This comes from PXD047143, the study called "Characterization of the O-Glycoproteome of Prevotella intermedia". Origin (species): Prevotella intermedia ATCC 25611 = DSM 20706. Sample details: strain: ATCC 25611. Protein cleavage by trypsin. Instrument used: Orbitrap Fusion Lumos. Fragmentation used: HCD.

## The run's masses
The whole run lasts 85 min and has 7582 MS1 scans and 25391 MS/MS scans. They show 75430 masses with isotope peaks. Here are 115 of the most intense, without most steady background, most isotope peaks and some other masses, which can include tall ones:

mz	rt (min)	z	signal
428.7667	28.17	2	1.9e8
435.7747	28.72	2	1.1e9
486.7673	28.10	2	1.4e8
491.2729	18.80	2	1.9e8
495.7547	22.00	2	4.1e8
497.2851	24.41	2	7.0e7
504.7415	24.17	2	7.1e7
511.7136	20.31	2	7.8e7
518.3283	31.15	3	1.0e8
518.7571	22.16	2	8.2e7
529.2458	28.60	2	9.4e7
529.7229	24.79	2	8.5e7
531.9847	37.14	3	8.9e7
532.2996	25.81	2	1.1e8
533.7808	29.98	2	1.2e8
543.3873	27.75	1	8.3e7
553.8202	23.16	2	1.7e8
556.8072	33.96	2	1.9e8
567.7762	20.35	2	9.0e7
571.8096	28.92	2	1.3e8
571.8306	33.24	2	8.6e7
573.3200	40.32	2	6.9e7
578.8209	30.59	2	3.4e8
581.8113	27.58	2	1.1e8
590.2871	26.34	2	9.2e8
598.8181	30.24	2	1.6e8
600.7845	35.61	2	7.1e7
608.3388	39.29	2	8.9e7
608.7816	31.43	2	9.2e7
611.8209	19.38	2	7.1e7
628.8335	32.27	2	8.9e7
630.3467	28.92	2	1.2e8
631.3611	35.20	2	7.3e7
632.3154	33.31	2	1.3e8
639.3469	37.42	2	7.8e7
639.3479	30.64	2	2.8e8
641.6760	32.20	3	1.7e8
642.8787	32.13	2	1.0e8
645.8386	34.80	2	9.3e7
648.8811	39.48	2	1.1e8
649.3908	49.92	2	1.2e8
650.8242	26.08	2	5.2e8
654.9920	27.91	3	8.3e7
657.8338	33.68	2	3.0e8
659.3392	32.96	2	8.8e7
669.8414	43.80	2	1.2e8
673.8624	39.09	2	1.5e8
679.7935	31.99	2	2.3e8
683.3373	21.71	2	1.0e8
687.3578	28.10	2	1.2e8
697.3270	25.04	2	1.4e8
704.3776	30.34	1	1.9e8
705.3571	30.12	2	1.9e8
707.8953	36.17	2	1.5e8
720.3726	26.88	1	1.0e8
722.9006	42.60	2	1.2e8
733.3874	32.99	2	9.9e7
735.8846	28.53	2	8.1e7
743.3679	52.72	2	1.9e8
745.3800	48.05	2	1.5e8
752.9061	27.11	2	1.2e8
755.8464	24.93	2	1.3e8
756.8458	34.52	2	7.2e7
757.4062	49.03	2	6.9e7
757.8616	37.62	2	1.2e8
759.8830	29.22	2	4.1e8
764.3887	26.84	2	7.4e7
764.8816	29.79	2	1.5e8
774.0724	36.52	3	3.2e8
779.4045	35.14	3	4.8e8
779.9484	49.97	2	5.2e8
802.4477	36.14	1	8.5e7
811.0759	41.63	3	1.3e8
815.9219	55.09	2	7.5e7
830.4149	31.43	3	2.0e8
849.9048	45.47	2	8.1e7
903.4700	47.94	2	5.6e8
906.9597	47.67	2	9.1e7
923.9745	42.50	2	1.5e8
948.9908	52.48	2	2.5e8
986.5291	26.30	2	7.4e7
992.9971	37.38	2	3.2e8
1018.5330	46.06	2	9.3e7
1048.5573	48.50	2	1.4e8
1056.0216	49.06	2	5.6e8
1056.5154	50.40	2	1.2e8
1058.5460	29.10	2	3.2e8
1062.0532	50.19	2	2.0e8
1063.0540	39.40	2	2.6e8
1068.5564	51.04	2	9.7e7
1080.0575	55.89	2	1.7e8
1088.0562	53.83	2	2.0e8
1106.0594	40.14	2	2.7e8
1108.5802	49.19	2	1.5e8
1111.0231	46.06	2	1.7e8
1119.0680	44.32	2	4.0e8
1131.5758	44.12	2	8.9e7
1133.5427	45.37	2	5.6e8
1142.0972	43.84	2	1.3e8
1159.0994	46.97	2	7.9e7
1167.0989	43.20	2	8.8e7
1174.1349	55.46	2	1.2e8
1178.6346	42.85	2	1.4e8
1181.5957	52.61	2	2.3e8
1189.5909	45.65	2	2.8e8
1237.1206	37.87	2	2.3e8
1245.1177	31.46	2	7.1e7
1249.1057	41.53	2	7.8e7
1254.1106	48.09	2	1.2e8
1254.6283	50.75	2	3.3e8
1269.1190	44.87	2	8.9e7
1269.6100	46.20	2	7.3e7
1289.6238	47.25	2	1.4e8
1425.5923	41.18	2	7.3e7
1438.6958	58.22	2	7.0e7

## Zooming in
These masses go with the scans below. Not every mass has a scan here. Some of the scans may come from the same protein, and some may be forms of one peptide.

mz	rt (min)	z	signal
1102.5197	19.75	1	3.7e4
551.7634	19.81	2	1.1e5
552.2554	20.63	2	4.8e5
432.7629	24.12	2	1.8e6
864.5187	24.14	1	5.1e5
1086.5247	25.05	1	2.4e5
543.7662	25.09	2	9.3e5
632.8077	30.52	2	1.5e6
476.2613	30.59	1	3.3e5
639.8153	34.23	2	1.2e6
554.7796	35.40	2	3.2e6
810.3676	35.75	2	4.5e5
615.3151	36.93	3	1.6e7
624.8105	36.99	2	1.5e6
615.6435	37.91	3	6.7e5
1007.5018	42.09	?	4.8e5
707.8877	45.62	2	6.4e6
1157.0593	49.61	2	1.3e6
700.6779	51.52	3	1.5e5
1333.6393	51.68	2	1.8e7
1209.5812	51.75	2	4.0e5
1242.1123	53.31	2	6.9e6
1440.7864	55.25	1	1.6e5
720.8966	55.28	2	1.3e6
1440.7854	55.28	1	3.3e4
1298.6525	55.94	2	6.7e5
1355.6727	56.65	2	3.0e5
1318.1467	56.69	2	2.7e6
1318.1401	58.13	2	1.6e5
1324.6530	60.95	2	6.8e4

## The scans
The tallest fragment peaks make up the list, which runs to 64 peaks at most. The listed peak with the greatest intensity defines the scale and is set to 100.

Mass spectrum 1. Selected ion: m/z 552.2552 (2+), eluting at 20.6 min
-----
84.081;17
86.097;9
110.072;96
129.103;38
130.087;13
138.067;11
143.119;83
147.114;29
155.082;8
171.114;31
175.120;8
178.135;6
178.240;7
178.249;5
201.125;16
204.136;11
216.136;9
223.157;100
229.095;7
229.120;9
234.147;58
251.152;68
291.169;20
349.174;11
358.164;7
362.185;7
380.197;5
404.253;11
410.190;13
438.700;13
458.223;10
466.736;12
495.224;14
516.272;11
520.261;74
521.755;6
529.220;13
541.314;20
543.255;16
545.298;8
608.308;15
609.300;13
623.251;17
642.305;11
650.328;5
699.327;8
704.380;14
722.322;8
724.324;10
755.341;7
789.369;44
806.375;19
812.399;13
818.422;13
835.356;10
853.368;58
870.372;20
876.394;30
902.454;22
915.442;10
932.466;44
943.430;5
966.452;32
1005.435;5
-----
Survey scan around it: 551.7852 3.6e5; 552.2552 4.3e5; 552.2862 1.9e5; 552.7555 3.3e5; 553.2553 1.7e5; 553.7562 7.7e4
Identified fragments: 147.11 y1 +K; 234.15 y2 +S; 349.17 y3 +N[Deamidated]; 609.30 y5 +LM[Oxidation]; 724.32 y6 +D; 853.37 y7 +E; 966.45 y8 +I; 251.15 b2 +HI; 380.20 b3 +E; 495.22 b4 +D; 608.31 b5 +L; 755.34 b6 +M[Oxidation]; 870.37 b7 +N[Deamidated]; 129.10 y1-H2O; 130.09 y1-NH3; 216.14 y2-H2O; 545.30 y5-CH4SO; 789.37 y7-CH4SO; 835.36 y7-H2O; 902.45 y8-CH4SO; 362.19 b3-H2O; 806.38 b7-CH4SO; 223.16 a2; 520.26 p-CH4SO 2+; 543.26 p-H2O 2+; 201.13 internal DL-CO; 229.12 internal DL; 358.16 internal IED; 84.08 K-NH3 immonium; 86.10 L/I immonium; 110.07 H immonium
Top candidate: HIEDLM[Oxidation]N[Deamidated]SK
Conf.: 0.99
Source protein: Pyruvate, phosphate dikinase (CLI71_02495, A0A2A6EHQ0)

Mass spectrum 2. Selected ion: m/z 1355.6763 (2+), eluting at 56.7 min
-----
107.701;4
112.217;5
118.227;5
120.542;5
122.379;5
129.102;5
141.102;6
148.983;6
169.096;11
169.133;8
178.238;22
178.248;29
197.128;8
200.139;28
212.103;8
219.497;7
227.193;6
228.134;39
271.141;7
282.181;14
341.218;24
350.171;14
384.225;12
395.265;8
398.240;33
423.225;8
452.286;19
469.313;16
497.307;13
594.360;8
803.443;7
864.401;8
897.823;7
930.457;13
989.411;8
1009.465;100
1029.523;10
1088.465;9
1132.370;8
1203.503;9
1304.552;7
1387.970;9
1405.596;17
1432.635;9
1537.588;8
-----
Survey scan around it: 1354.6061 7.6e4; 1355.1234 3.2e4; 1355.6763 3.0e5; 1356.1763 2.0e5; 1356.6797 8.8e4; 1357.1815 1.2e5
Identified fragments: 423.23 y3 +FEK; 989.41 y7; 1088.47 y8 +V; 1203.50 y9 +D; 1304.55 y10 +T; 1405.60 y11 +T; 1009.47 y17 2+; 228.13 b2 +NL; 341.22 b3 +I; 398.24 b4 +G; 497.31 b5 +V; 594.36 b6 +P; 129.10 y1-H2O; 200.14 a2; 469.31 a5; 169.13 internal VP-CO; 197.13 internal VP
Top candidate: NLIGVPVPPGFTITTDVC[Carbamidomethyl]NEYFEK
Conf.: 0.99
Source protein: Pyruvate, phosphate dikinase (CLI71_02495, A0A2A6EHQ0)

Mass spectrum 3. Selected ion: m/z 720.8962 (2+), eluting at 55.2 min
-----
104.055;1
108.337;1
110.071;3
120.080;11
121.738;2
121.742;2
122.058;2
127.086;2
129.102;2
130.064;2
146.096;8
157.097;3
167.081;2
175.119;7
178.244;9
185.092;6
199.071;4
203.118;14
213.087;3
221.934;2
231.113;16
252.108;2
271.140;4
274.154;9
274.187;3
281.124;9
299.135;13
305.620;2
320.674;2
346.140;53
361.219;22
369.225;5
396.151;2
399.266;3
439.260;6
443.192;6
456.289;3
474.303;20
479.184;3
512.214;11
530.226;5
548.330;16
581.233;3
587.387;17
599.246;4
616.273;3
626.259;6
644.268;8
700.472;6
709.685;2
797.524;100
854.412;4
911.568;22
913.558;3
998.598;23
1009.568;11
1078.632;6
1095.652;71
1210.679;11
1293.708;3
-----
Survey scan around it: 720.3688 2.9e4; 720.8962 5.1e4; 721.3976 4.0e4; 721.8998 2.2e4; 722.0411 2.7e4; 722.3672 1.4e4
Identified fragments: 175.12 y1 +R; 274.19 y2 +V; 361.22 y3 +S; 474.30 y4 +L; 587.39 y5 +L; 700.47 y6 +L; 797.52 y7 +P; 399.27 y7 2+; 911.57 y8 +N; 456.29 y8 2+; 998.60 y9 +S; 1095.65 y10 +P; 548.33 y10 2+; 1210.68 y11 +D; 231.11 b2 +[Delta:H(2)C(2)]-FG; 346.14 b3 +D; 443.19 b4 +P; 530.23 b5 +S; 644.27 b6 +N; 854.41 b8 +PL; 1078.63 y10-NH3; 512.21 b5-H2O; 626.26 b6-H2O; 146.10 a1; 203.12 a2; 616.27 a6; 157.10 internal PS-CO; 167.08 internal PS-H2O; 185.09 internal PS; 213.09 internal DP; 281.12 internal PSN-H2O; 299.14 internal PSN; 120.08 F immonium
Top candidate: [Delta:H(2)C(2)]-FGDPSNPLLLSVR
Conf.: 0.85
Source protein: Pyruvate, phosphate dikinase (CLI71_02495, A0A2A6EHQ0)

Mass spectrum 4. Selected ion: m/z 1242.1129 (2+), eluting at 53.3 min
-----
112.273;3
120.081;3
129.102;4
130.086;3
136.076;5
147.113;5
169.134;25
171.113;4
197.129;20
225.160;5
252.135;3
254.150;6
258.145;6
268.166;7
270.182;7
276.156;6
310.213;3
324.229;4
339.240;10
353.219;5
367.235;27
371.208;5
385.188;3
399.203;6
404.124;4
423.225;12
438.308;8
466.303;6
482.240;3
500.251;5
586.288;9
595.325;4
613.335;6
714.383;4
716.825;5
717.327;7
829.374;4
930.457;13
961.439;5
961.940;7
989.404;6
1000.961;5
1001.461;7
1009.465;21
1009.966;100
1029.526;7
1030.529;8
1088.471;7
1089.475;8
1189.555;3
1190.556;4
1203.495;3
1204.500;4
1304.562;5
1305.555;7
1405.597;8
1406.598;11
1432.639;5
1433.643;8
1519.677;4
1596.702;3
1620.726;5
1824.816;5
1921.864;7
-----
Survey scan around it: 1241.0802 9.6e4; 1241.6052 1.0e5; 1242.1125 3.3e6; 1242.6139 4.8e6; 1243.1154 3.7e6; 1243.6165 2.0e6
Compared with scan 2, this peptide measures about 227.13 Da lighter. Recurring here: scan 2's y3, y7, y8, y9, y11 and y17 2+. Shifted by that mass: scan 2's b4 to 171.11 (b2 here), b5 to 270.18 (b3 here), b6 to 367.24 (b4 here).
Identified fragments: 147.11 y1 +K; 276.16 y2 +E; 423.23 y3 +F; 586.29 y4 +Y; 829.37 y6 +NE; 989.40 y7 +C[Carbamidomethyl]; 1088.47 y8 +V; 1203.50 y9 +D; 1405.60 y11 +TT; 1009.47 y17 2+; 171.11 b2 +IG; 270.18 b3 +V; 367.24 b4 +P; 466.30 b5 +V; 129.10 y1-H2O; 130.09 y1-NH3; 258.15 y2-H2O; 1000.96 y17-NH3 2+; 339.24 a4; 438.31 a5; 252.14 internal PPG; 254.15 internal GVP; 353.22 internal GVPV; 399.20 internal PPGF; 404.12 internal C[Carbamidomethyl]NE; 500.25 internal PPGFT; 595.33 internal PVPPGF; 613.34 internal PPGFTI; 120.08 F immonium; 136.08 Y immonium; 1001.46 y17-NH3 2+ iso1; 1089.48 y8 iso1; 1204.50 y9 iso1; 1406.60 y11 iso1
Top candidate: IGVPVPPGFTITTDVC[Carbamidomethyl]NEYFEK
Conf.: 0.99
Source protein: Pyruvate, phosphate dikinase (CLI71_02495, A0A2A6EHQ0)

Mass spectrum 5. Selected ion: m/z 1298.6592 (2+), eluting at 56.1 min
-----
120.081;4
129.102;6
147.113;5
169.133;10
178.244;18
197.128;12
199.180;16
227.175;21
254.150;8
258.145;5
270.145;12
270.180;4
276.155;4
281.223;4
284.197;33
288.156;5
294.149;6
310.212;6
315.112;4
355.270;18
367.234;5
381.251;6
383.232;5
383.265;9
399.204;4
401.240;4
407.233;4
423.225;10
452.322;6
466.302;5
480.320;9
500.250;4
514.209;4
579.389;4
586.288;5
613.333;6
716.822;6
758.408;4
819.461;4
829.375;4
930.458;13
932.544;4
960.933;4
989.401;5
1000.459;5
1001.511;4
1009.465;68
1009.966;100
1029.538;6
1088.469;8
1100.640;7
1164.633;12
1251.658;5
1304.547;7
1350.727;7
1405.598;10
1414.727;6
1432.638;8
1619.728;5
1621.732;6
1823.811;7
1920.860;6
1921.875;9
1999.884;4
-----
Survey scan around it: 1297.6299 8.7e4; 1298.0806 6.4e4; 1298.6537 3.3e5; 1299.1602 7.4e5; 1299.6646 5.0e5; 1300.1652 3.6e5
Against scan 4, the neutral mass is about 113.09 Da heavier. The peaks in common include scan 4's y2, y3, y4, y6, y7, y8, y11 and y17 2+. Moved by the same mass: that scan's b2 to 284.20 (b3 here), b3 to 383.27 (b4 here), b4 to 480.32 (b5 here), b5 to 579.39 (b6 here).
Identified fragments: 147.11 y1 +K; 276.16 y2 +E; 423.23 y3 +F; 586.29 y4 +Y; 829.38 y6 +NE; 989.40 y7 +C[Carbamidomethyl]; 1088.47 y8 +V; 1304.55 y10 +TD; 1405.60 y11 +T; 1619.73 y13 +TI; 1823.81 y15 +GF; 1920.86 y16 +P; 960.93 y16 2+; 1009.47 y17 2+ +P; 227.18 b2 +LI; 284.20 b3 +G; 383.27 b4 +V; 480.32 b5 +P; 579.39 b6 +V; 129.10 y1-H2O; 258.15 y2-H2O; 1999.88 y17-H2O; 1000.46 y17-H2O 2+; 199.18 a2; 355.27 a4; 452.32 a5; 169.13 internal VP-CO; 197.13 internal VP; 254.15 internal GVP; 270.18 internal IGV; 367.23 internal IGVP; 399.20 internal PPGF; 500.25 internal PPGFT; 613.33 internal PPGFTI; 120.08 F immonium; 1009.97 y17 2+ iso1; 1921.88 y16 iso1
Top candidate: LIGVPVPPGFTITTDVC[Carbamidomethyl]NEYFEK
Conf.: 0.99
Source protein: Pyruvate, phosphate dikinase (CLI71_02495, A0A2A6EHQ0)

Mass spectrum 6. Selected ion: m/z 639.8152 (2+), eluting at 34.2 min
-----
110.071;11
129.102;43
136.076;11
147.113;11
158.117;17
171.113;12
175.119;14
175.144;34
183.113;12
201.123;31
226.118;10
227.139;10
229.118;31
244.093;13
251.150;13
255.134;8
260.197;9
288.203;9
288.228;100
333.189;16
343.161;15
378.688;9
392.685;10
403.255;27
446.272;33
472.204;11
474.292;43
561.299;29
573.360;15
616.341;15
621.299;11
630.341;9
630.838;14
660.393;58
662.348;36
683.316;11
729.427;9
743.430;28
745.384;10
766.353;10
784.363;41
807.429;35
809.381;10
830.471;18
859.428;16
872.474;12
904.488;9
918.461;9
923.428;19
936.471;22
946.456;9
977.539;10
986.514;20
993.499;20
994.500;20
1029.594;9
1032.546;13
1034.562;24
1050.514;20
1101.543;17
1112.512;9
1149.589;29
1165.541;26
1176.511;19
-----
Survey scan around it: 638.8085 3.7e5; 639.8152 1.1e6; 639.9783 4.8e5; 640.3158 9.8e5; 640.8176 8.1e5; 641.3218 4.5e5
Identified fragments: none
Top candidate: no reliable match

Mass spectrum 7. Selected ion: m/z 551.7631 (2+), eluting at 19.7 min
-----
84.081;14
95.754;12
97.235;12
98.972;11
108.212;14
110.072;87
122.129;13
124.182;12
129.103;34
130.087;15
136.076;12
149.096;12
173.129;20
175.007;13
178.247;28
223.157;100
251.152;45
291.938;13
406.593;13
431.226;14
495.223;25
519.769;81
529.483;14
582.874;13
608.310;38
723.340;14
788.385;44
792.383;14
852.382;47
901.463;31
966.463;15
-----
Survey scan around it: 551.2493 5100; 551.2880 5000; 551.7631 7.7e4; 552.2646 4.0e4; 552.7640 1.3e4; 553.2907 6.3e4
Compared with scan 1, this peptide measures about 0.98 Da lighter. Recurring here: scan 1's b2, b4 and b5. Shifted by that mass: scan 1's y6 to 723.34, y7 to 852.38.
Identified fragments: 723.34 y6; 852.38 y7 +E; 251.15 b2 +HI; 495.22 b4 +ED; 608.31 b5 +L; 129.10 y1-H2O; 130.09 y1-NH3; 431.23 y4-CH4SO; 788.39 y7-CH4SO; 223.16 a2; 519.77 p-CH4SO 2+; 84.08 K-NH3 immonium; 110.07 H immonium
Top candidate: HIEDLM[Oxidation]NSK
Conf.: 0.99
Source protein: Pyruvate, phosphate dikinase (CLI71_02495, A0A2A6EHQ0)

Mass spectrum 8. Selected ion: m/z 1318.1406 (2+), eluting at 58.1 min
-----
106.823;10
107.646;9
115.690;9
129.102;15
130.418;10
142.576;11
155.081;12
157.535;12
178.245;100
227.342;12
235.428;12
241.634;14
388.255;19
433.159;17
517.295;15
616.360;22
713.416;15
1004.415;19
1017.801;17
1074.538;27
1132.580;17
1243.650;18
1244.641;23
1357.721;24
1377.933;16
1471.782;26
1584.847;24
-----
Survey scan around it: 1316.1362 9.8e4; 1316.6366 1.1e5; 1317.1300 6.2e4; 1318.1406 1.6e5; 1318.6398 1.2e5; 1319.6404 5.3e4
Identified fragments: 388.26 y4; 517.30 y5 +E; 616.36 y6 +V; 1074.54 y10; 1244.64 y12 +GL; 1357.72 y13 +L; 1471.78 y14 +N; 1584.85 y15 +L; 129.10 y1-H2O; 433.16 internal PGMM[Oxidation]
Top candidate: ASMPGMM[Oxidation]DTILNLGLN[Deamidated]DEVVEGLAK
Conf.: 0.30
Also possible: ASMPGM[Oxidation]MDTILNLGLN[Deamidated]DEVVEGLAK (0.25); ASM[Oxidation]PGMMDTILNLGLN[Deamidated]DEVVEGLAK (0.20); ASMP[Oxidation]GMMDTILNLGLN[Deamidated]DEVVEGLAK (0.10)
Too few site-determining ions to place the modification firmly.
Source protein: Pyruvate, phosphate dikinase (CLI71_02495, A0A2A6EHQ0)

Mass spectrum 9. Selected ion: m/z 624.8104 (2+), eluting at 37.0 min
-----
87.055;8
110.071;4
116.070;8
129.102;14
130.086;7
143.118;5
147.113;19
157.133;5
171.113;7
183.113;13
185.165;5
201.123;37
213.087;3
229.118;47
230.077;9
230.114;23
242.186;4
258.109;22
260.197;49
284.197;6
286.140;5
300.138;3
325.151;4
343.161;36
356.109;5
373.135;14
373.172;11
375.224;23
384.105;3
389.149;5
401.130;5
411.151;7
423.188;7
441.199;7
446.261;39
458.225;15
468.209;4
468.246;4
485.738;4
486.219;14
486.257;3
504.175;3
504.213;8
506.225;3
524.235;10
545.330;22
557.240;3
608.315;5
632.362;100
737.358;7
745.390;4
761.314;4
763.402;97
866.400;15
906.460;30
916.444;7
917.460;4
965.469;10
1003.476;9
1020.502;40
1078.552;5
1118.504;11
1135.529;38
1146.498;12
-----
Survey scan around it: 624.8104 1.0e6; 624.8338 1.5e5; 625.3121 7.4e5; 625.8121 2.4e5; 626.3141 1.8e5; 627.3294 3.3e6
Identified fragments: 147.11 y1 +K; 260.20 y2 +L; 375.22 y3 +D; 446.26 y4 +A; 545.33 y5 +V; 906.46 y8 +EMT; 1020.50 y9 +N; 1135.53 y10 +D; 229.12 b2 +LD; 343.16 b3 +N; 129.10 y1-H2O; 130.09 y1-NH3; 242.19 y2-H2O; 1003.48 y9-NH3; 1118.50 y10-NH3; 325.15 b3-H2O; 201.12 a2; 230.08 internal DN; 286.14 internal VAD; 87.06 N immonium
Top candidate: LDNEMTVADLK
Conf.: 0.99
Source protein: a variant or close relative of Pyruvate, phosphate dikinase (CLI71_02495, A0A2A6EHQ0)
Likely interfering peptide: AVLVEEFTGQR/2 at m/z 624.83, with 171.11 b2; 284.20 b3; 608.32 y5; 737.36 y6; 866.40 y7; 965.47 y8; 1078.55 y9

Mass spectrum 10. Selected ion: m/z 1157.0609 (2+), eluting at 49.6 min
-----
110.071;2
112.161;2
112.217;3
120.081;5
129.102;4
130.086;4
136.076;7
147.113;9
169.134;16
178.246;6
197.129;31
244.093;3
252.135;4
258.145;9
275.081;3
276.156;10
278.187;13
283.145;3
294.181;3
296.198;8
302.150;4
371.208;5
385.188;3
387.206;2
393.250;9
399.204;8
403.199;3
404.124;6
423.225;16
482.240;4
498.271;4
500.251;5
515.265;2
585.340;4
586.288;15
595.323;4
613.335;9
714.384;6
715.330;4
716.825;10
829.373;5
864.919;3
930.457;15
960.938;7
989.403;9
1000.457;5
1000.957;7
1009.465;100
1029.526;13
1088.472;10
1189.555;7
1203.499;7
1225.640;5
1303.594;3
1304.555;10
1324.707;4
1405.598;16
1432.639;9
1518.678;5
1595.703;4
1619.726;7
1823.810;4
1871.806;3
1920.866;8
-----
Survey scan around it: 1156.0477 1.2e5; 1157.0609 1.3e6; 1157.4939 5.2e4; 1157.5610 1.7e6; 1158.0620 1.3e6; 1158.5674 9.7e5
Against scan 4, this peptide measures about 170.10 Da lighter. Shared peaks include that scan's y3, y4, y6, y7, y8, y9, y11 and y17 2+. Shifted by that mass: scan 4's b4 to 197.13 (b2 here), b5 to 296.20 (b3 here).
Identified fragments: 147.11 y1 +K; 276.16 y2 +E; 423.23 y3 +F; 586.29 y4 +Y; 715.33 y5 +E; 829.37 y6 +N; 989.40 y7 +C[Carbamidomethyl]; 1088.47 y8 +V; 1203.50 y9 +D; 1304.56 y10 +T; 1405.60 y11 +T; 1518.68 y12 +I; 1619.73 y13 +T; 1823.81 y15 +GF; 1920.87 y16 +P; 960.94 y16 2+; 1009.47 y17 2+ +P; 197.13 b2 +VP; 296.20 b3 +V; 393.25 b4 +P; 1225.64 b12; 1324.71 b13 +V; 129.10 y1-H2O; 130.09 y1-NH3; 258.15 y2-H2O; 1000.46 y17-H2O 2+; 1000.96 y17-NH3 2+; 278.19 b3-H2O; 169.13 a2; 244.09 internal NE; 252.14 internal PPG; 275.08 internal C[Carbamidomethyl]N; 294.18 internal PVP; 302.15 internal PGF; 399.20 internal PPGF; 403.20 internal PGFT; 404.12 internal C[Carbamidomethyl]NE; 500.25 internal PPGFT; 595.32 internal PVPPGF; 613.34 internal PPGFTI; 120.08 F immonium; 136.08 Y immonium
Top candidate: VPVPPGFTITTDVC[Carbamidomethyl]NEYFEK
Conf.: 0.99
Source protein: Pyruvate, phosphate dikinase (CLI71_02495, A0A2A6EHQ0)

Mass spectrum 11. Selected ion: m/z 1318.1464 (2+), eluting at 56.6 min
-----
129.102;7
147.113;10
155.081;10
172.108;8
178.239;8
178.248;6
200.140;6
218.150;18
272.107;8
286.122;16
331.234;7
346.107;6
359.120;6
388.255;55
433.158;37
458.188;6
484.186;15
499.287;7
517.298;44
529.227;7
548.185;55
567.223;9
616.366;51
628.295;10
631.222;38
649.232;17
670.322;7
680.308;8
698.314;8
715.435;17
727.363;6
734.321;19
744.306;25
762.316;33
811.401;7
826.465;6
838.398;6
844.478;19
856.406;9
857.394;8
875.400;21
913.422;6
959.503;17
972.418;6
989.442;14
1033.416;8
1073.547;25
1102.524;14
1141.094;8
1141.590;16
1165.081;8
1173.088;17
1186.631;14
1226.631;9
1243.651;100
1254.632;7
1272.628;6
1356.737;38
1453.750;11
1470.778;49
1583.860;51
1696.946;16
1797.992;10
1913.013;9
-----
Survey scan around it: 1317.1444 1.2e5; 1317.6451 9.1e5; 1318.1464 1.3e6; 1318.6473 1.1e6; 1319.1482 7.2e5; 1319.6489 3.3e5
Identified fragments: 147.11 y1 +K; 218.15 y2 +A; 331.23 y3 +L; 388.26 y4 +G; 517.30 y5 +E; 616.37 y6 +V; 715.44 y7 +V; 844.48 y8 +E; 959.50 y9 +D; 1073.55 y10 +N; 1186.63 y11 +L; 1243.65 y12 +G; 1356.74 y13 +L; 1470.78 y14 +N; 1583.86 y15 +L; 1696.95 y16 +I; 1797.99 y17 +T; 1913.01 y18 +D; 1173.09 y22 2+; 129.10 y1-H2O; 200.14 y2-H2O; 499.29 y5-H2O; 826.47 y8-H2O; 1226.63 y12-NH3; 1453.75 y14-NH3; 1141.09 y22-CH4SO 2+; 272.11 b3-H2O; 1033.42 b10-H2O; 155.08 internal PG; 286.12 internal MPG; 359.12 internal NDE; 433.16 internal PGMM[Oxidation]; 458.19 internal NDEV; 548.19 internal PGMM[Oxidation]D; 649.23 internal PGMM[Oxidation]DT; 1141.59 y22-CH4SO 2+ iso1
Top candidate: ASMPGMM[Oxidation]DTILNLGLNDEVVEGLAK via the M+1 peak
Conf.: 0.50
Also possible: ASMPGM[Oxidation]MDTILNLGLNDEVVEGLAK via the M+1 peak (0.35); ASMP[Oxidation]GMMDTILNLGLNDEVVEGLAK via the M+1 peak (0.10)
Too few site-determining ions to place the modification firmly.
Source protein: Pyruvate, phosphate dikinase (CLI71_02495, A0A2A6EHQ0)

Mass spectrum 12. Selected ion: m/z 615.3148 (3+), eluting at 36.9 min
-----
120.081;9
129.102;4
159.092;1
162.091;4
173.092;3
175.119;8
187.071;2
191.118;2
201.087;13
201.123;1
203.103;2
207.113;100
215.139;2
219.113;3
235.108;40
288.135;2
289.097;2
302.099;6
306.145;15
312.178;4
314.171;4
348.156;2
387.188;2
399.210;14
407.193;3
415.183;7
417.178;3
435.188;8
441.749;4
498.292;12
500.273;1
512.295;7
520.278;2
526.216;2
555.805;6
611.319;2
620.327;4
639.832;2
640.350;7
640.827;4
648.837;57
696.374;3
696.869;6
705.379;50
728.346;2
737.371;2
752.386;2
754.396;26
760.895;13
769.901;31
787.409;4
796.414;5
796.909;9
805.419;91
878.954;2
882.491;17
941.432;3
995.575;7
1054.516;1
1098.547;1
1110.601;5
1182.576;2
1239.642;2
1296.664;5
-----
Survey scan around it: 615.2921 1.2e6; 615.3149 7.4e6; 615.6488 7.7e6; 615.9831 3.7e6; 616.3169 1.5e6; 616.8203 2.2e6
Identified fragments: 175.12 y1 +R; 312.18 y2 +H; 399.21 y3 +S; 512.30 y4 +I; 640.35 y5 +Q; 754.40 y6 +N; 882.49 y7 +K; 441.75 y7 2+; 995.58 y8 +I; 498.29 y8 2+; 1110.60 y9 +D; 555.81 y9 2+; 1239.64 y10 +E; 620.33 y10 2+; 1296.66 y11 +G; 648.84 y11 2+; 705.38 y12 2+ +L; 769.90 y13 2+ +E; 805.42 y14 2+ +A; 878.95 y15 2+ +F; 235.11 b2 +SF; 306.15 b3 +A; 435.19 b4 +E; 737.37 y6-NH3; 611.32 y10-H2O 2+; 639.83 y11-H2O 2+; 696.37 y12-H2O 2+; 696.87 y12-NH3 2+; 760.90 y13-H2O 2+; 796.41 y14-H2O 2+; 796.91 y14-NH3 2+; 288.14 b3-H2O; 417.18 b4-H2O; 207.11 a2; 407.19 a4; 173.09 internal AE-CO; 187.07 internal GE; 191.12 internal FA-CO; 201.09 internal AE; 201.12 internal IS; 219.11 internal FA; 302.10 internal GED; 314.17 internal AEL; 348.16 internal FAE; 415.18 internal LGED; 120.08 F immonium
Top candidate: SFAELGEDIKNQISHR
Conf.: 0.99
Source protein: dITP/XTP pyrophosphatase (CTI18_02915, A0A2G8IA84)

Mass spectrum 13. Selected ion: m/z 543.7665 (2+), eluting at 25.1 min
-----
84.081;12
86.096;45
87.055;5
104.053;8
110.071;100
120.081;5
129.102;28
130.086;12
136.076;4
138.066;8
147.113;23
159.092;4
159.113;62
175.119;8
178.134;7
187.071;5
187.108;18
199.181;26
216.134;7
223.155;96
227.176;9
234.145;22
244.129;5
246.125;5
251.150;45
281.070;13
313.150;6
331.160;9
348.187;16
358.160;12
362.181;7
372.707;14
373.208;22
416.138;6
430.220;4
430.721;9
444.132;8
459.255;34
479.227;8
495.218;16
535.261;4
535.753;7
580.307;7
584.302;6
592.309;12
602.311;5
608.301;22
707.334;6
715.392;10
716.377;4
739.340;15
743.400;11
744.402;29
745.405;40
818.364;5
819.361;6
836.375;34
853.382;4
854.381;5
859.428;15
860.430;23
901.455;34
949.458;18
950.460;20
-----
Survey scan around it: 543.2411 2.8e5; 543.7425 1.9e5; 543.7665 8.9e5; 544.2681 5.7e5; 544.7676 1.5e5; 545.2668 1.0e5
Against scan 7, the neutral mass is about 15.99 Da lighter. The peaks in common include scan 7's b2, b4 and b5. Moved by the same mass: that scan's y6 to 707.33, y7 to 836.38.
Identified fragments: 147.11 y1 +K; 234.15 y2 +S; 348.19 y3 +N; 479.23 y4 +M; 592.31 y5 +L; 707.33 y6 +D; 836.38 y7 +E; 949.46 y8 +I; 251.15 b2 +HI; 495.22 b4 +ED; 608.30 b5 +L; 739.34 b6 +M; 853.38 b7 +N; 129.10 y1-H2O; 130.09 y1-NH3; 216.13 y2-H2O; 331.16 y3-NH3; 818.36 y7-H2O; 819.36 y7-NH3; 362.18 b3-H2O; 223.16 a2; 580.31 a5; 535.26 p-NH3 2+; 358.16 internal IED; 84.08 K-NH3 immonium; 86.10 L/I immonium; 87.06 N immonium; 104.05 M immonium; 110.07 H immonium; 950.46 y8 iso1
Top candidate: HIEDLMNSK
Conf.: 0.99
Source protein: Pyruvate, phosphate dikinase (CLI71_02495, A0A2A6EHQ0)

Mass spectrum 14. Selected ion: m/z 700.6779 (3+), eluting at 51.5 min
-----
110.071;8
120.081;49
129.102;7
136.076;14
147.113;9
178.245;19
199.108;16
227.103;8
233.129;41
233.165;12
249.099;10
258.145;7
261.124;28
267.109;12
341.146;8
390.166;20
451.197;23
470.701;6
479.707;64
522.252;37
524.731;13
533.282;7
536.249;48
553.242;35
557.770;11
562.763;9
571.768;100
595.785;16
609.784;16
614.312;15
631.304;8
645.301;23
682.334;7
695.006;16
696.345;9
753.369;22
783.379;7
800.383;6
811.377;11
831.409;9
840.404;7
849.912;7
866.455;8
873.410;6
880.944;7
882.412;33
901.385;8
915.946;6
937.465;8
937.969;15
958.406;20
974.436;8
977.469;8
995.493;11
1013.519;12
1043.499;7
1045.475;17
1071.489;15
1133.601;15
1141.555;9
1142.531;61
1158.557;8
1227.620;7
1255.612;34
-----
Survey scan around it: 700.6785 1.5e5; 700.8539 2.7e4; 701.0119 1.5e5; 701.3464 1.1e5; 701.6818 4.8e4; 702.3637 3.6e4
Identified fragments: none
Top candidate: none found

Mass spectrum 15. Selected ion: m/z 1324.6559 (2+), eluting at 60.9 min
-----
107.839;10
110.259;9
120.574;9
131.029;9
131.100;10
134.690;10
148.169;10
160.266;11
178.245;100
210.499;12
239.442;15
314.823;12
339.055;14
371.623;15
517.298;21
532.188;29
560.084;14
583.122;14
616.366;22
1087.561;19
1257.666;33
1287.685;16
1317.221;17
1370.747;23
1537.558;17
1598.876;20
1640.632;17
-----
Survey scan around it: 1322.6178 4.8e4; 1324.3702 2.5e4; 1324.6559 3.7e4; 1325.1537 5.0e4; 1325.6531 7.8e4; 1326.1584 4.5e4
Identified fragments: none
Top candidate: no reliable match

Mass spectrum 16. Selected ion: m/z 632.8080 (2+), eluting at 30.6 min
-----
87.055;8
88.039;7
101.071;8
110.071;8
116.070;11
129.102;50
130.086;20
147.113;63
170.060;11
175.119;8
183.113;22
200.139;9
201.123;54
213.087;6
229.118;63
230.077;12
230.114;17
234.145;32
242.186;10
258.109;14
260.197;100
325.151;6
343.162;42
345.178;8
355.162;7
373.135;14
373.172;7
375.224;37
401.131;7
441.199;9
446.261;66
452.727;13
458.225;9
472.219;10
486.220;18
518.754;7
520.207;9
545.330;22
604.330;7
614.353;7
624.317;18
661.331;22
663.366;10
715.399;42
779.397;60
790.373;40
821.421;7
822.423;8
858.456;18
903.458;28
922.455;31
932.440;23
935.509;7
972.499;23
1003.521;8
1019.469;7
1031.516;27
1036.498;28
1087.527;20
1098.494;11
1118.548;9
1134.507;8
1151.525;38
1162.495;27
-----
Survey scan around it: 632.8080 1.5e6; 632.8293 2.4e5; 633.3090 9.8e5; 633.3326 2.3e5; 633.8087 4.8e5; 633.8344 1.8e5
Against scan 9, the neutral mass is about 16.00 Da heavier. Shared peaks include scan 9's b2, b3, y1, y2, y3, y4 and y5. Moved by the same mass: that scan's y8 to 922.46, y9 to 1036.50, y10 to 1151.53.
Identified fragments: 147.11 y1 +K; 260.20 y2 +L; 375.22 y3 +D; 446.26 y4 +A; 545.33 y5 +V; 922.46 y8 +EM[Oxidation]T; 1036.50 y9 +N; 518.75 y9 2+; 1151.53 y10 +D; 229.12 b2 +LD; 343.16 b3 +N; 129.10 y1-H2O; 130.09 y1-NH3; 242.19 y2-H2O; 858.46 y8-CH4SO; 452.73 y8-H2O 2+; 972.50 y9-CH4SO; 1019.47 y9-NH3; 1087.53 y10-CH4SO; 1134.51 y10-NH3; 325.15 b3-H2O; 201.12 a2; 230.08 internal DN; 87.06 N immonium; 88.04 D immonium
Top candidate: LDNEM[Oxidation]TVADLK
Conf.: 0.99
Source protein: a variant or close relative of Pyruvate, phosphate dikinase (CLI71_02495, A0A2A6EHQ0)
Likely interfering peptide: RFELDELQSK/2 at m/z 632.83, with 234.15 y2; 604.33 y5; 661.33 b5; 790.37 b6; 903.46 b7; 1031.52 b8; 1118.55 b9

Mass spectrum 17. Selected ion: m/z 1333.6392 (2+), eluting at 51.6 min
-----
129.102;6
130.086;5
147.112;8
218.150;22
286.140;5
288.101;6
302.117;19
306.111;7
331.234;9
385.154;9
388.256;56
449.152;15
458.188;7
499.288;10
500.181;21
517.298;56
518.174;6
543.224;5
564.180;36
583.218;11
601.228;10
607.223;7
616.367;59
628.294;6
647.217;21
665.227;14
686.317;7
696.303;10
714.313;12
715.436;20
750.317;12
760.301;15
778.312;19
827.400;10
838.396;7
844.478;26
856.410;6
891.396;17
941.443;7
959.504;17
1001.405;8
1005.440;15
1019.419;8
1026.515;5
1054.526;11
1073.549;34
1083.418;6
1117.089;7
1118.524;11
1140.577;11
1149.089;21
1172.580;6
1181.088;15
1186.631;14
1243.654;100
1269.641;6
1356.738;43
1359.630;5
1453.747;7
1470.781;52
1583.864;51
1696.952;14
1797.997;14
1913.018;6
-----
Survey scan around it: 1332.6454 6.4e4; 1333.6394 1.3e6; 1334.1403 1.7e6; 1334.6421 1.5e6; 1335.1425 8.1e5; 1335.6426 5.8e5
Identified fragments: 147.11 y1 +K; 218.15 y2 +A; 331.23 y3 +L; 388.26 y4 +G; 517.30 y5 +E; 616.37 y6 +V; 715.44 y7 +V; 844.48 y8 +E; 959.50 y9 +D; 1073.55 y10 +N; 1186.63 y11 +L; 1243.65 y12 +G; 1356.74 y13 +L; 1470.78 y14 +N; 1583.86 y15 +L; 1696.95 y16 +I; 1798.00 y17 +T; 1913.02 y18 +D; 1181.09 y22 2+; 306.11 b3 +ASM[Oxidation]; 1083.42 b10; 129.10 y1-H2O; 130.09 y1-NH3; 499.29 y5-H2O; 1453.75 y14-NH3; 1172.58 y22-NH3 2+; 288.10 b3-H2O; 385.15 b4-H2O; 1019.42 b10-CH4SO; 1359.63 b13-CH4SO; 286.14 internal VEG; 302.12 internal M[Oxidation]PG; 449.15 internal PGMM[Dioxidation]; 458.19 internal NDEV; 564.18 internal PGMM[Dioxidation]D; 665.23 internal PGMM[Dioxidation]DT
Top candidate: ASM[Oxidation]PGMM[Dioxidation]DTILNLGLNDEVVEGLAK
Conf.: 0.50
Also possible: ASM[Oxidation]PGM[Dioxidation]MDTILNLGLNDEVVEGLAK (0.40)
Too few site-determining ions to place the modification firmly.
Source protein: Pyruvate, phosphate dikinase (CLI71_02495, A0A2A6EHQ0)

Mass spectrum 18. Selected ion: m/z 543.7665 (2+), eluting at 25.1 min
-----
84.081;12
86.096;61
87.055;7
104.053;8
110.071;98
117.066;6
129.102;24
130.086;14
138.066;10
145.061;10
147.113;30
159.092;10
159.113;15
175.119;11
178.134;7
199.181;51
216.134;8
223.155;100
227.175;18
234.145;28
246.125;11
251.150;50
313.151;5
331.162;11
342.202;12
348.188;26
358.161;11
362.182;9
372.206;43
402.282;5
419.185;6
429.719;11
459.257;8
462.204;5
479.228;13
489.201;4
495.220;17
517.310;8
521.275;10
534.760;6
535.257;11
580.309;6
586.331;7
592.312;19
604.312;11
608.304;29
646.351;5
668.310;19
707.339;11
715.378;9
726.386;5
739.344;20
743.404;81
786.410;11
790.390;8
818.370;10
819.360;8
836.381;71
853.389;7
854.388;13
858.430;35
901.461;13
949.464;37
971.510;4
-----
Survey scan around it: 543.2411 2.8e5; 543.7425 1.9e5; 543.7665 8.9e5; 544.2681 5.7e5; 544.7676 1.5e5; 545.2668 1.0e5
The same precursor as scan 13 and at about the same time. Shared peaks include that scan's y1, y2, y3, y4, y5, y6, y7 and y8.
Identified fragments: 147.11 y1 +K; 234.15 y2 +S; 348.19 y3 +N; 479.23 y4 +M; 592.31 y5 +L; 707.34 y6 +D; 836.38 y7 +E; 949.46 y8 +I; 251.15 b2 +HI; 495.22 b4 +ED; 608.30 b5 +L; 739.34 b6 +M; 853.39 b7 +N; 129.10 y1-H2O; 130.09 y1-NH3; 216.13 y2-H2O; 331.16 y3-NH3; 462.20 y4-NH3; 818.37 y7-H2O; 819.36 y7-NH3; 362.18 b3-H2O; 223.16 a2; 580.31 a5; 534.76 p-H2O 2+; 535.26 p-NH3 2+; 358.16 internal IED; 489.20 internal EDLM; 84.08 K-NH3 immonium; 86.10 L/I immonium; 87.06 N immonium; 104.05 M immonium; 110.07 H immonium
Top candidate: HIEDLMNSK
Conf.: 0.99
Source protein: Pyruvate, phosphate dikinase (CLI71_02495, A0A2A6EHQ0)
Likely interfering peptide: LLDPEDVKR/2 at m/z 542.80, with 175.12 y1; 227.18 b2; 342.20 b3; 402.28 y3; 517.31 y4; 646.35 y5; 743.40 y6; 858.43 y7; 971.51 y8

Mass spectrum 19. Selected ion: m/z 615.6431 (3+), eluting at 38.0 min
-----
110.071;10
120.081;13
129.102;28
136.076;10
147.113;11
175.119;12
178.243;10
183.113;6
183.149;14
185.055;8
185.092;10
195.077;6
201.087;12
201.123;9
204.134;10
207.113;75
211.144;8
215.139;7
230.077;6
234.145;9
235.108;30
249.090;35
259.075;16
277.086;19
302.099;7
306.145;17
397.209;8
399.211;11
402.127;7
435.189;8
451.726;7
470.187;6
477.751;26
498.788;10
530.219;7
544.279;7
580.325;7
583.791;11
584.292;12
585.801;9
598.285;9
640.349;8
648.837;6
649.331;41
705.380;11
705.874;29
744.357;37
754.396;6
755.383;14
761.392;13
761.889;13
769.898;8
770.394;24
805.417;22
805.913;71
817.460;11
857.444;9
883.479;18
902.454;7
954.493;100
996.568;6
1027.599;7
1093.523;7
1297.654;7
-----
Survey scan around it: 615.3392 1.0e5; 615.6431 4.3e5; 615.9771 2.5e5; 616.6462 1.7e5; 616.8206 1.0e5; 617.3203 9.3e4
Compared with scan 12, this peptide measures about 0.98 Da heavier. Shared peaks include scan 12's b2, b3, b4, y1, y3 and y5. Shifted by that mass, divided by the ion's charge: scan 12's y6 to 755.38, y7 to 883.48, y8 to 996.57, y8 2+ to 498.79, y11 to 1297.65.
Identified fragments: 175.12 y1 +R; 399.21 y3 +SH; 640.35 y5 +QI; 755.38 y6 +N[Deamidated]; 883.48 y7 +K; 996.57 y8 +I; 498.79 y8 2+; 1297.65 y11 +GED; 649.33 y11 2+; 705.87 y12 2+ +L; 770.39 y13 2+ +E; 805.91 y14 2+ +A; 235.11 b2 +SF; 306.15 b3 +A; 435.19 b4 +E; 761.39 y13-H2O 2+; 761.89 y13-NH3 2+; 207.11 a2; 183.11 internal IS-H2O; 201.09 internal AE; 201.12 internal IS; 302.10 internal GED; 110.07 H immonium; 120.08 F immonium
Top candidate: SFAELGEDIKN[Deamidated]QISHR
Conf.: 0.95
Source protein: dITP/XTP pyrophosphatase (CTI18_02915, A0A2G8IA84)

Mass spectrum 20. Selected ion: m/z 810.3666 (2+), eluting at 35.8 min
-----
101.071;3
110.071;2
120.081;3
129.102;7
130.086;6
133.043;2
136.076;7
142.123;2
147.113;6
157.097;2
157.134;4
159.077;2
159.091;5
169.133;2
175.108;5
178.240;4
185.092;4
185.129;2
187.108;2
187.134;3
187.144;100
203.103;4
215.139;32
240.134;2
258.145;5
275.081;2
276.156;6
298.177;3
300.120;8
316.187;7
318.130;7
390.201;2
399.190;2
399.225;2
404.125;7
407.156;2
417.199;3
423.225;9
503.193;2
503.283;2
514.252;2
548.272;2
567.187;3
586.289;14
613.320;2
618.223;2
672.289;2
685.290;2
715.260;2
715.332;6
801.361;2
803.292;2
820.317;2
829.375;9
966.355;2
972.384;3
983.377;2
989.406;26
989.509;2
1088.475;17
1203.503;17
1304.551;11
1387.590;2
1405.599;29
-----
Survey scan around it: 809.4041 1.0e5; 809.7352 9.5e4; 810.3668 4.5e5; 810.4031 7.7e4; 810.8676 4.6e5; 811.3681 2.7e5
Against scan 10, the neutral mass is about 693.39 Da lighter. Shared peaks include scan 10's y4, y5, y6, y7, y8, y9, y10 and y11.
Identified fragments: 147.11 y1 +K; 276.16 y2 +E; 423.23 y3 +F; 586.29 y4 +Y; 715.33 y5 +E; 829.38 y6 +N; 989.41 y7 +C[Carbamidomethyl]; 1088.48 y8 +V; 1203.50 y9 +D; 1304.55 y10 +T; 1405.60 y11 +T; 215.14 b2 +TI; 316.19 b3 +T; 129.10 y1-H2O; 130.09 y1-NH3; 258.15 y2-H2O; 972.38 y7-NH3; 1387.59 y11-H2O; 298.18 b3-H2O; 399.23 b4-H2O; 514.25 b5-H2O; 613.32 b6-H2O; 187.14 a2; 801.36 p-H2O 2+; 175.11 internal TT-CO; 185.09 internal TT-H2O; 203.10 internal TT; 275.08 internal C[Carbamidomethyl]N; 300.12 internal TTD-H2O; 318.13 internal TTD; 404.13 internal C[Carbamidomethyl]NE; 407.16 internal NEY; 417.20 internal TTDV; 503.19 internal VC[Carbamidomethyl]NE; 567.19 internal C[Carbamidomethyl]NEY; 120.08 F immonium; 133.04 C(cam) immonium; 136.08 Y immonium
Top candidate: TITTDVC[Carbamidomethyl]NEYFEK
Conf.: 0.99
Source protein: Pyruvate, phosphate dikinase (CLI71_02495, A0A2A6EHQ0)

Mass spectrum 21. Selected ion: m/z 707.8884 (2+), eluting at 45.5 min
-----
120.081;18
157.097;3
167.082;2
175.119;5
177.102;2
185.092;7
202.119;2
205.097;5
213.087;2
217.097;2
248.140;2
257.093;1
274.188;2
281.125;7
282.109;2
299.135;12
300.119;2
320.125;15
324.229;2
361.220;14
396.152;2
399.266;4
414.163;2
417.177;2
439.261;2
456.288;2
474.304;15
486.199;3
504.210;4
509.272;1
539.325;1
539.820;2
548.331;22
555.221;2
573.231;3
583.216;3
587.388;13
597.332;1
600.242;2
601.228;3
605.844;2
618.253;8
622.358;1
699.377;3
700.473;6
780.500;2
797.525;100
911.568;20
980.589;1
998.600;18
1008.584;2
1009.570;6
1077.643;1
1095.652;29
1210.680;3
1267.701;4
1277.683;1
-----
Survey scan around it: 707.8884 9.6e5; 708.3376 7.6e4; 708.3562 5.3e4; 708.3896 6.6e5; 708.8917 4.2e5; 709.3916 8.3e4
Compared with scan 3, the neutral mass is about 26.02 Da lighter. Shared peaks include that scan's y7, y7 2+, y8, y8 2+, y9, y10, y10 2+ and y11. Moved by the same mass: that scan's b2 to 205.10, b3 to 320.13, b4 to 417.18, b5 to 504.21, b6 to 618.25.
Identified fragments: 175.12 y1 +R; 274.19 y2 +V; 361.22 y3 +S; 474.30 y4 +L; 587.39 y5 +L; 700.47 y6 +L; 797.53 y7 +P; 399.27 y7 2+; 911.57 y8 +N; 456.29 y8 2+; 998.60 y9 +S; 1095.65 y10 +P; 548.33 y10 2+; 1210.68 y11 +D; 605.84 y11 2+; 1267.70 y12 +G; 205.10 b2 +FG; 320.13 b3 +D; 417.18 b4 +P; 504.21 b5 +S; 618.25 b6 +N; 780.50 y7-NH3; 980.59 y9-H2O; 1077.64 y10-H2O; 539.33 y10-H2O 2+; 539.82 y10-NH3 2+; 597.33 y11-NH3 2+; 486.20 b5-H2O; 600.24 b6-H2O; 601.23 b6-NH3; 177.10 a2; 699.38 p-NH3 2+; 157.10 internal PS-CO; 167.08 internal PS-H2O; 185.09 internal PS; 213.09 internal DP; 281.13 internal PSN-H2O; 282.11 internal DPS-H2O; 299.14 internal PSN; 300.12 internal DPS; 324.23 internal PLL; 414.16 internal DPSN; 509.27 internal PSNPL; 622.36 internal PSNPLL; 120.08 F immonium
Top candidate: FGDPSNPLLLSVR
Conf.: 0.99
Source protein: Pyruvate, phosphate dikinase (CLI71_02495, A0A2A6EHQ0)

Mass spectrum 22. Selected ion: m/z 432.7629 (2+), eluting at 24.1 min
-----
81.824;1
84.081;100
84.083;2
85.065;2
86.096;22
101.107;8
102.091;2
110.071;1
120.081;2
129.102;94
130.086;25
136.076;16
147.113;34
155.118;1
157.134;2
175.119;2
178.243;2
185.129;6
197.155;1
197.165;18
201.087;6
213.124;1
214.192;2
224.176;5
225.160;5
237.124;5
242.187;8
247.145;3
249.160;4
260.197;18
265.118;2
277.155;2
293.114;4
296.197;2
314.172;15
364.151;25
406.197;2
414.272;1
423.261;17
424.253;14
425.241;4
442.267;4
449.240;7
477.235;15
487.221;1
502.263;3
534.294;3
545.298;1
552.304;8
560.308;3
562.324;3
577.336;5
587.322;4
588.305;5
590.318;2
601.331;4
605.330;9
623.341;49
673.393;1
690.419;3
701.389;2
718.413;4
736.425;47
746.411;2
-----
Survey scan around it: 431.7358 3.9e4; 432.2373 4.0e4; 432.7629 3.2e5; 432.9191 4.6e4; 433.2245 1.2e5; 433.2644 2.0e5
Identified fragments: 147.11 y1 +K; 260.20 y2 +L; 423.26 y3 +Y; 552.30 y4 +E; 623.34 y5 +A; 736.43 y6 +L; 242.19 b2 +KL; 442.27 b4 +AE; 605.33 b5 +Y; 718.41 b6 +L; 129.10 y1-H2O; 130.09 y1-NH3; 534.29 y4-H2O; 224.18 b2-H2O; 225.16 b2-NH3; 296.20 b3-NH3; 425.24 b4-NH3; 213.12 b4-NH3 2+; 587.32 b5-H2O; 588.31 b5-NH3; 701.39 b6-NH3; 101.11 a1; 214.19 a2; 414.27 a4; 577.34 a5; 690.42 a6; 424.25 p-NH3 2+; 157.13 internal LA-CO; 185.13 internal LA; 201.09 internal AE; 249.16 internal YL-CO; 265.12 internal EY-CO; 277.16 internal YL; 293.11 internal EY; 314.17 internal LAE; 364.15 internal AEY; 406.20 internal EYL; 477.24 internal LAEY; 84.08 K-NH3 immonium; 86.10 L/I immonium; 136.08 Y immonium
Top candidate: KLAEYLK
Conf.: 0.99
Source protein: dITP/XTP pyrophosphatase (CTI18_02915, A0A2G8IA84)

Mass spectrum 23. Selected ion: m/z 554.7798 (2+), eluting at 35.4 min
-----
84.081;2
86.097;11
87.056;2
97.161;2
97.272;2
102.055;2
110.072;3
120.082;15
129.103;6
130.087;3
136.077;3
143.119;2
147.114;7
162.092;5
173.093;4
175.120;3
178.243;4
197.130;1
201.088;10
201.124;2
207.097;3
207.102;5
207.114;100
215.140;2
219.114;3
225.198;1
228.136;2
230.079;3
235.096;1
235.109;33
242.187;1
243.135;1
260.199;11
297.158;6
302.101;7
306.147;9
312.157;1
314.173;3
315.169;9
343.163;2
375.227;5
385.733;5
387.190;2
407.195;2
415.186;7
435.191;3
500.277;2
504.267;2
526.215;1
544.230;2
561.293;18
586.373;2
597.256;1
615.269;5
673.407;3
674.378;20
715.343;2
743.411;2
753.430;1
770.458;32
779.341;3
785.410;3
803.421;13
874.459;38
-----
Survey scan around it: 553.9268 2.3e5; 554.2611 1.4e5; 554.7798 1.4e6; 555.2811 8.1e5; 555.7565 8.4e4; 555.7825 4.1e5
Relative to scan 12, the neutral mass is about 735.38 Da lighter. Shared peaks include scan 12's b2, b3 and b4. Moved by the same mass: that scan's y7 to 147.11 (y1 here), y8 to 260.20 (y2 here), y9 to 375.23 (y3 here), y10 to 504.27 (y4 here), y11 to 561.29 (y5 here).
Identified fragments: 147.11 y1 +K; 260.20 y2 +I; 375.23 y3 +D; 504.27 y4 +E; 561.29 y5 +G; 674.38 y6 +L; 803.42 y7 +E; 874.46 y8 +A; 235.11 b2 +SF; 306.15 b3 +A; 435.19 b4 +E; 129.10 y1-H2O; 130.09 y1-NH3; 242.19 y2-H2O; 785.41 y7-H2O; 207.11 a2; 407.20 a4; 173.09 internal AE-CO; 201.09 internal AE; 215.14 internal EL-CO; 219.11 internal FA; 243.14 internal EL; 302.10 internal GED; 314.17 internal AEL; 415.19 internal LGED; 84.08 K-NH3 immonium; 86.10 L/I immonium; 102.06 E immonium; 120.08 F immonium
Top candidate: SFAELGEDIK
Conf.: 0.99
Source protein: dITP/XTP pyrophosphatase (CTI18_02915, A0A2G8IA84)

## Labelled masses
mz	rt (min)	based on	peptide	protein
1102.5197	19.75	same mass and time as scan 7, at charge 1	HIEDLM[Oxidation]NSK	Pyruvate, phosphate dikinase (A0A2A6EHQ0)
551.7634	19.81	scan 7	HIEDLM[Oxidation]NSK	Pyruvate, phosphate dikinase (A0A2A6EHQ0)
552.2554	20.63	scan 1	HIEDLM[Oxidation]N[Deamidated]SK	Pyruvate, phosphate dikinase (A0A2A6EHQ0)
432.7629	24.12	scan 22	KLAEYLK	dITP/XTP pyrophosphatase (A0A2G8IA84)
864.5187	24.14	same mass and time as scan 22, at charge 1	KLAEYLK	dITP/XTP pyrophosphatase (A0A2G8IA84)
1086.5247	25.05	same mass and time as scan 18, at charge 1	HIEDLMNSK	Pyruvate, phosphate dikinase (A0A2A6EHQ0)
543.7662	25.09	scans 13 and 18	HIEDLMNSK	Pyruvate, phosphate dikinase (A0A2A6EHQ0)
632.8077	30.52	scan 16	LDNEM[Oxidation]TVADLK	a variant or close relative of Pyruvate, phosphate dikinase (A0A2A6EHQ0)
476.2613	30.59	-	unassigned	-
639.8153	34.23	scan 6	unassigned	-
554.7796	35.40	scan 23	SFAELGEDIK	dITP/XTP pyrophosphatase (A0A2G8IA84)
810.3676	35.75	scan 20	TITTDVC[Carbamidomethyl]NEYFEK	Pyruvate, phosphate dikinase (A0A2A6EHQ0)
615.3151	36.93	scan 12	SFAELGEDIKNQISHR	dITP/XTP pyrophosphatase (A0A2G8IA84)
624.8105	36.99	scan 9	LDNEMTVADLK	a variant or close relative of Pyruvate, phosphate dikinase (A0A2A6EHQ0)
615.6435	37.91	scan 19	SFAELGEDIKN[Deamidated]QISHR	dITP/XTP pyrophosphatase (A0A2G8IA84)
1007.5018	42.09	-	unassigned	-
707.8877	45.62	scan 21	FGDPSNPLLLSVR	Pyruvate, phosphate dikinase (A0A2A6EHQ0)
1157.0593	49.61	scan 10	VPVPPGFTITTDVC[Carbamidomethyl]NEYFEK	Pyruvate, phosphate dikinase (A0A2A6EHQ0)
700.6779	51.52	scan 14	unassigned	-
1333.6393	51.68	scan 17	ASM[Oxidation]PGMM[Dioxidation]DTILNLGLNDEVVEGLAK (site uncertain)	Pyruvate, phosphate dikinase (A0A2A6EHQ0)
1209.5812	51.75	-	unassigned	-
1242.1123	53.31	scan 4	IGVPVPPGFTITTDVC[Carbamidomethyl]NEYFEK	Pyruvate, phosphate dikinase (A0A2A6EHQ0)
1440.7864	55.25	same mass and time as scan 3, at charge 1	[Delta:H(2)C(2)]-FGDPSNPLLLSVR	Pyruvate, phosphate dikinase (A0A2A6EHQ0)
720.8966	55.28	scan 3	[Delta:H(2)C(2)]-FGDPSNPLLLSVR	Pyruvate, phosphate dikinase (A0A2A6EHQ0)
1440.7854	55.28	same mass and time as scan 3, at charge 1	[Delta:H(2)C(2)]-FGDPSNPLLLSVR	Pyruvate, phosphate dikinase (A0A2A6EHQ0)
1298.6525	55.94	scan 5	LIGVPVPPGFTITTDVC[Carbamidomethyl]NEYFEK	Pyruvate, phosphate dikinase (A0A2A6EHQ0)
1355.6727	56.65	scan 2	NLIGVPVPPGFTITTDVC[Carbamidomethyl]NEYFEK	Pyruvate, phosphate dikinase (A0A2A6EHQ0)
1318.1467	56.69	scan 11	ASMPGMM[Oxidation]DTILNLGLNDEVVEGLAK via the M+1 peak (site uncertain)	Pyruvate, phosphate dikinase (A0A2A6EHQ0)
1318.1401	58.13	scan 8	ASMPGMM[Oxidation]DTILNLGLN[Deamidated]DEVVEGLAK (site uncertain)	Pyruvate, phosphate dikinase (A0A2A6EHQ0)
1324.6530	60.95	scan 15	unassigned	-

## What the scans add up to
- Scans 1, 2, 3, 4, 5, 7, 8, 9, 10, 11, 13, 16, 17, 18, 20 and 21: 9 peptides of Pyruvate, phosphate dikinase (CLI71_02495, A0A2A6EHQ0) or of its close relatives.
- Scans 12, 19, 22 and 23: 3 peptides of dITP/XTP pyrophosphatase (CTI18_02915, A0A2G8IA84). These scans cover residues 163-178 and 184-190 of its 192 residues.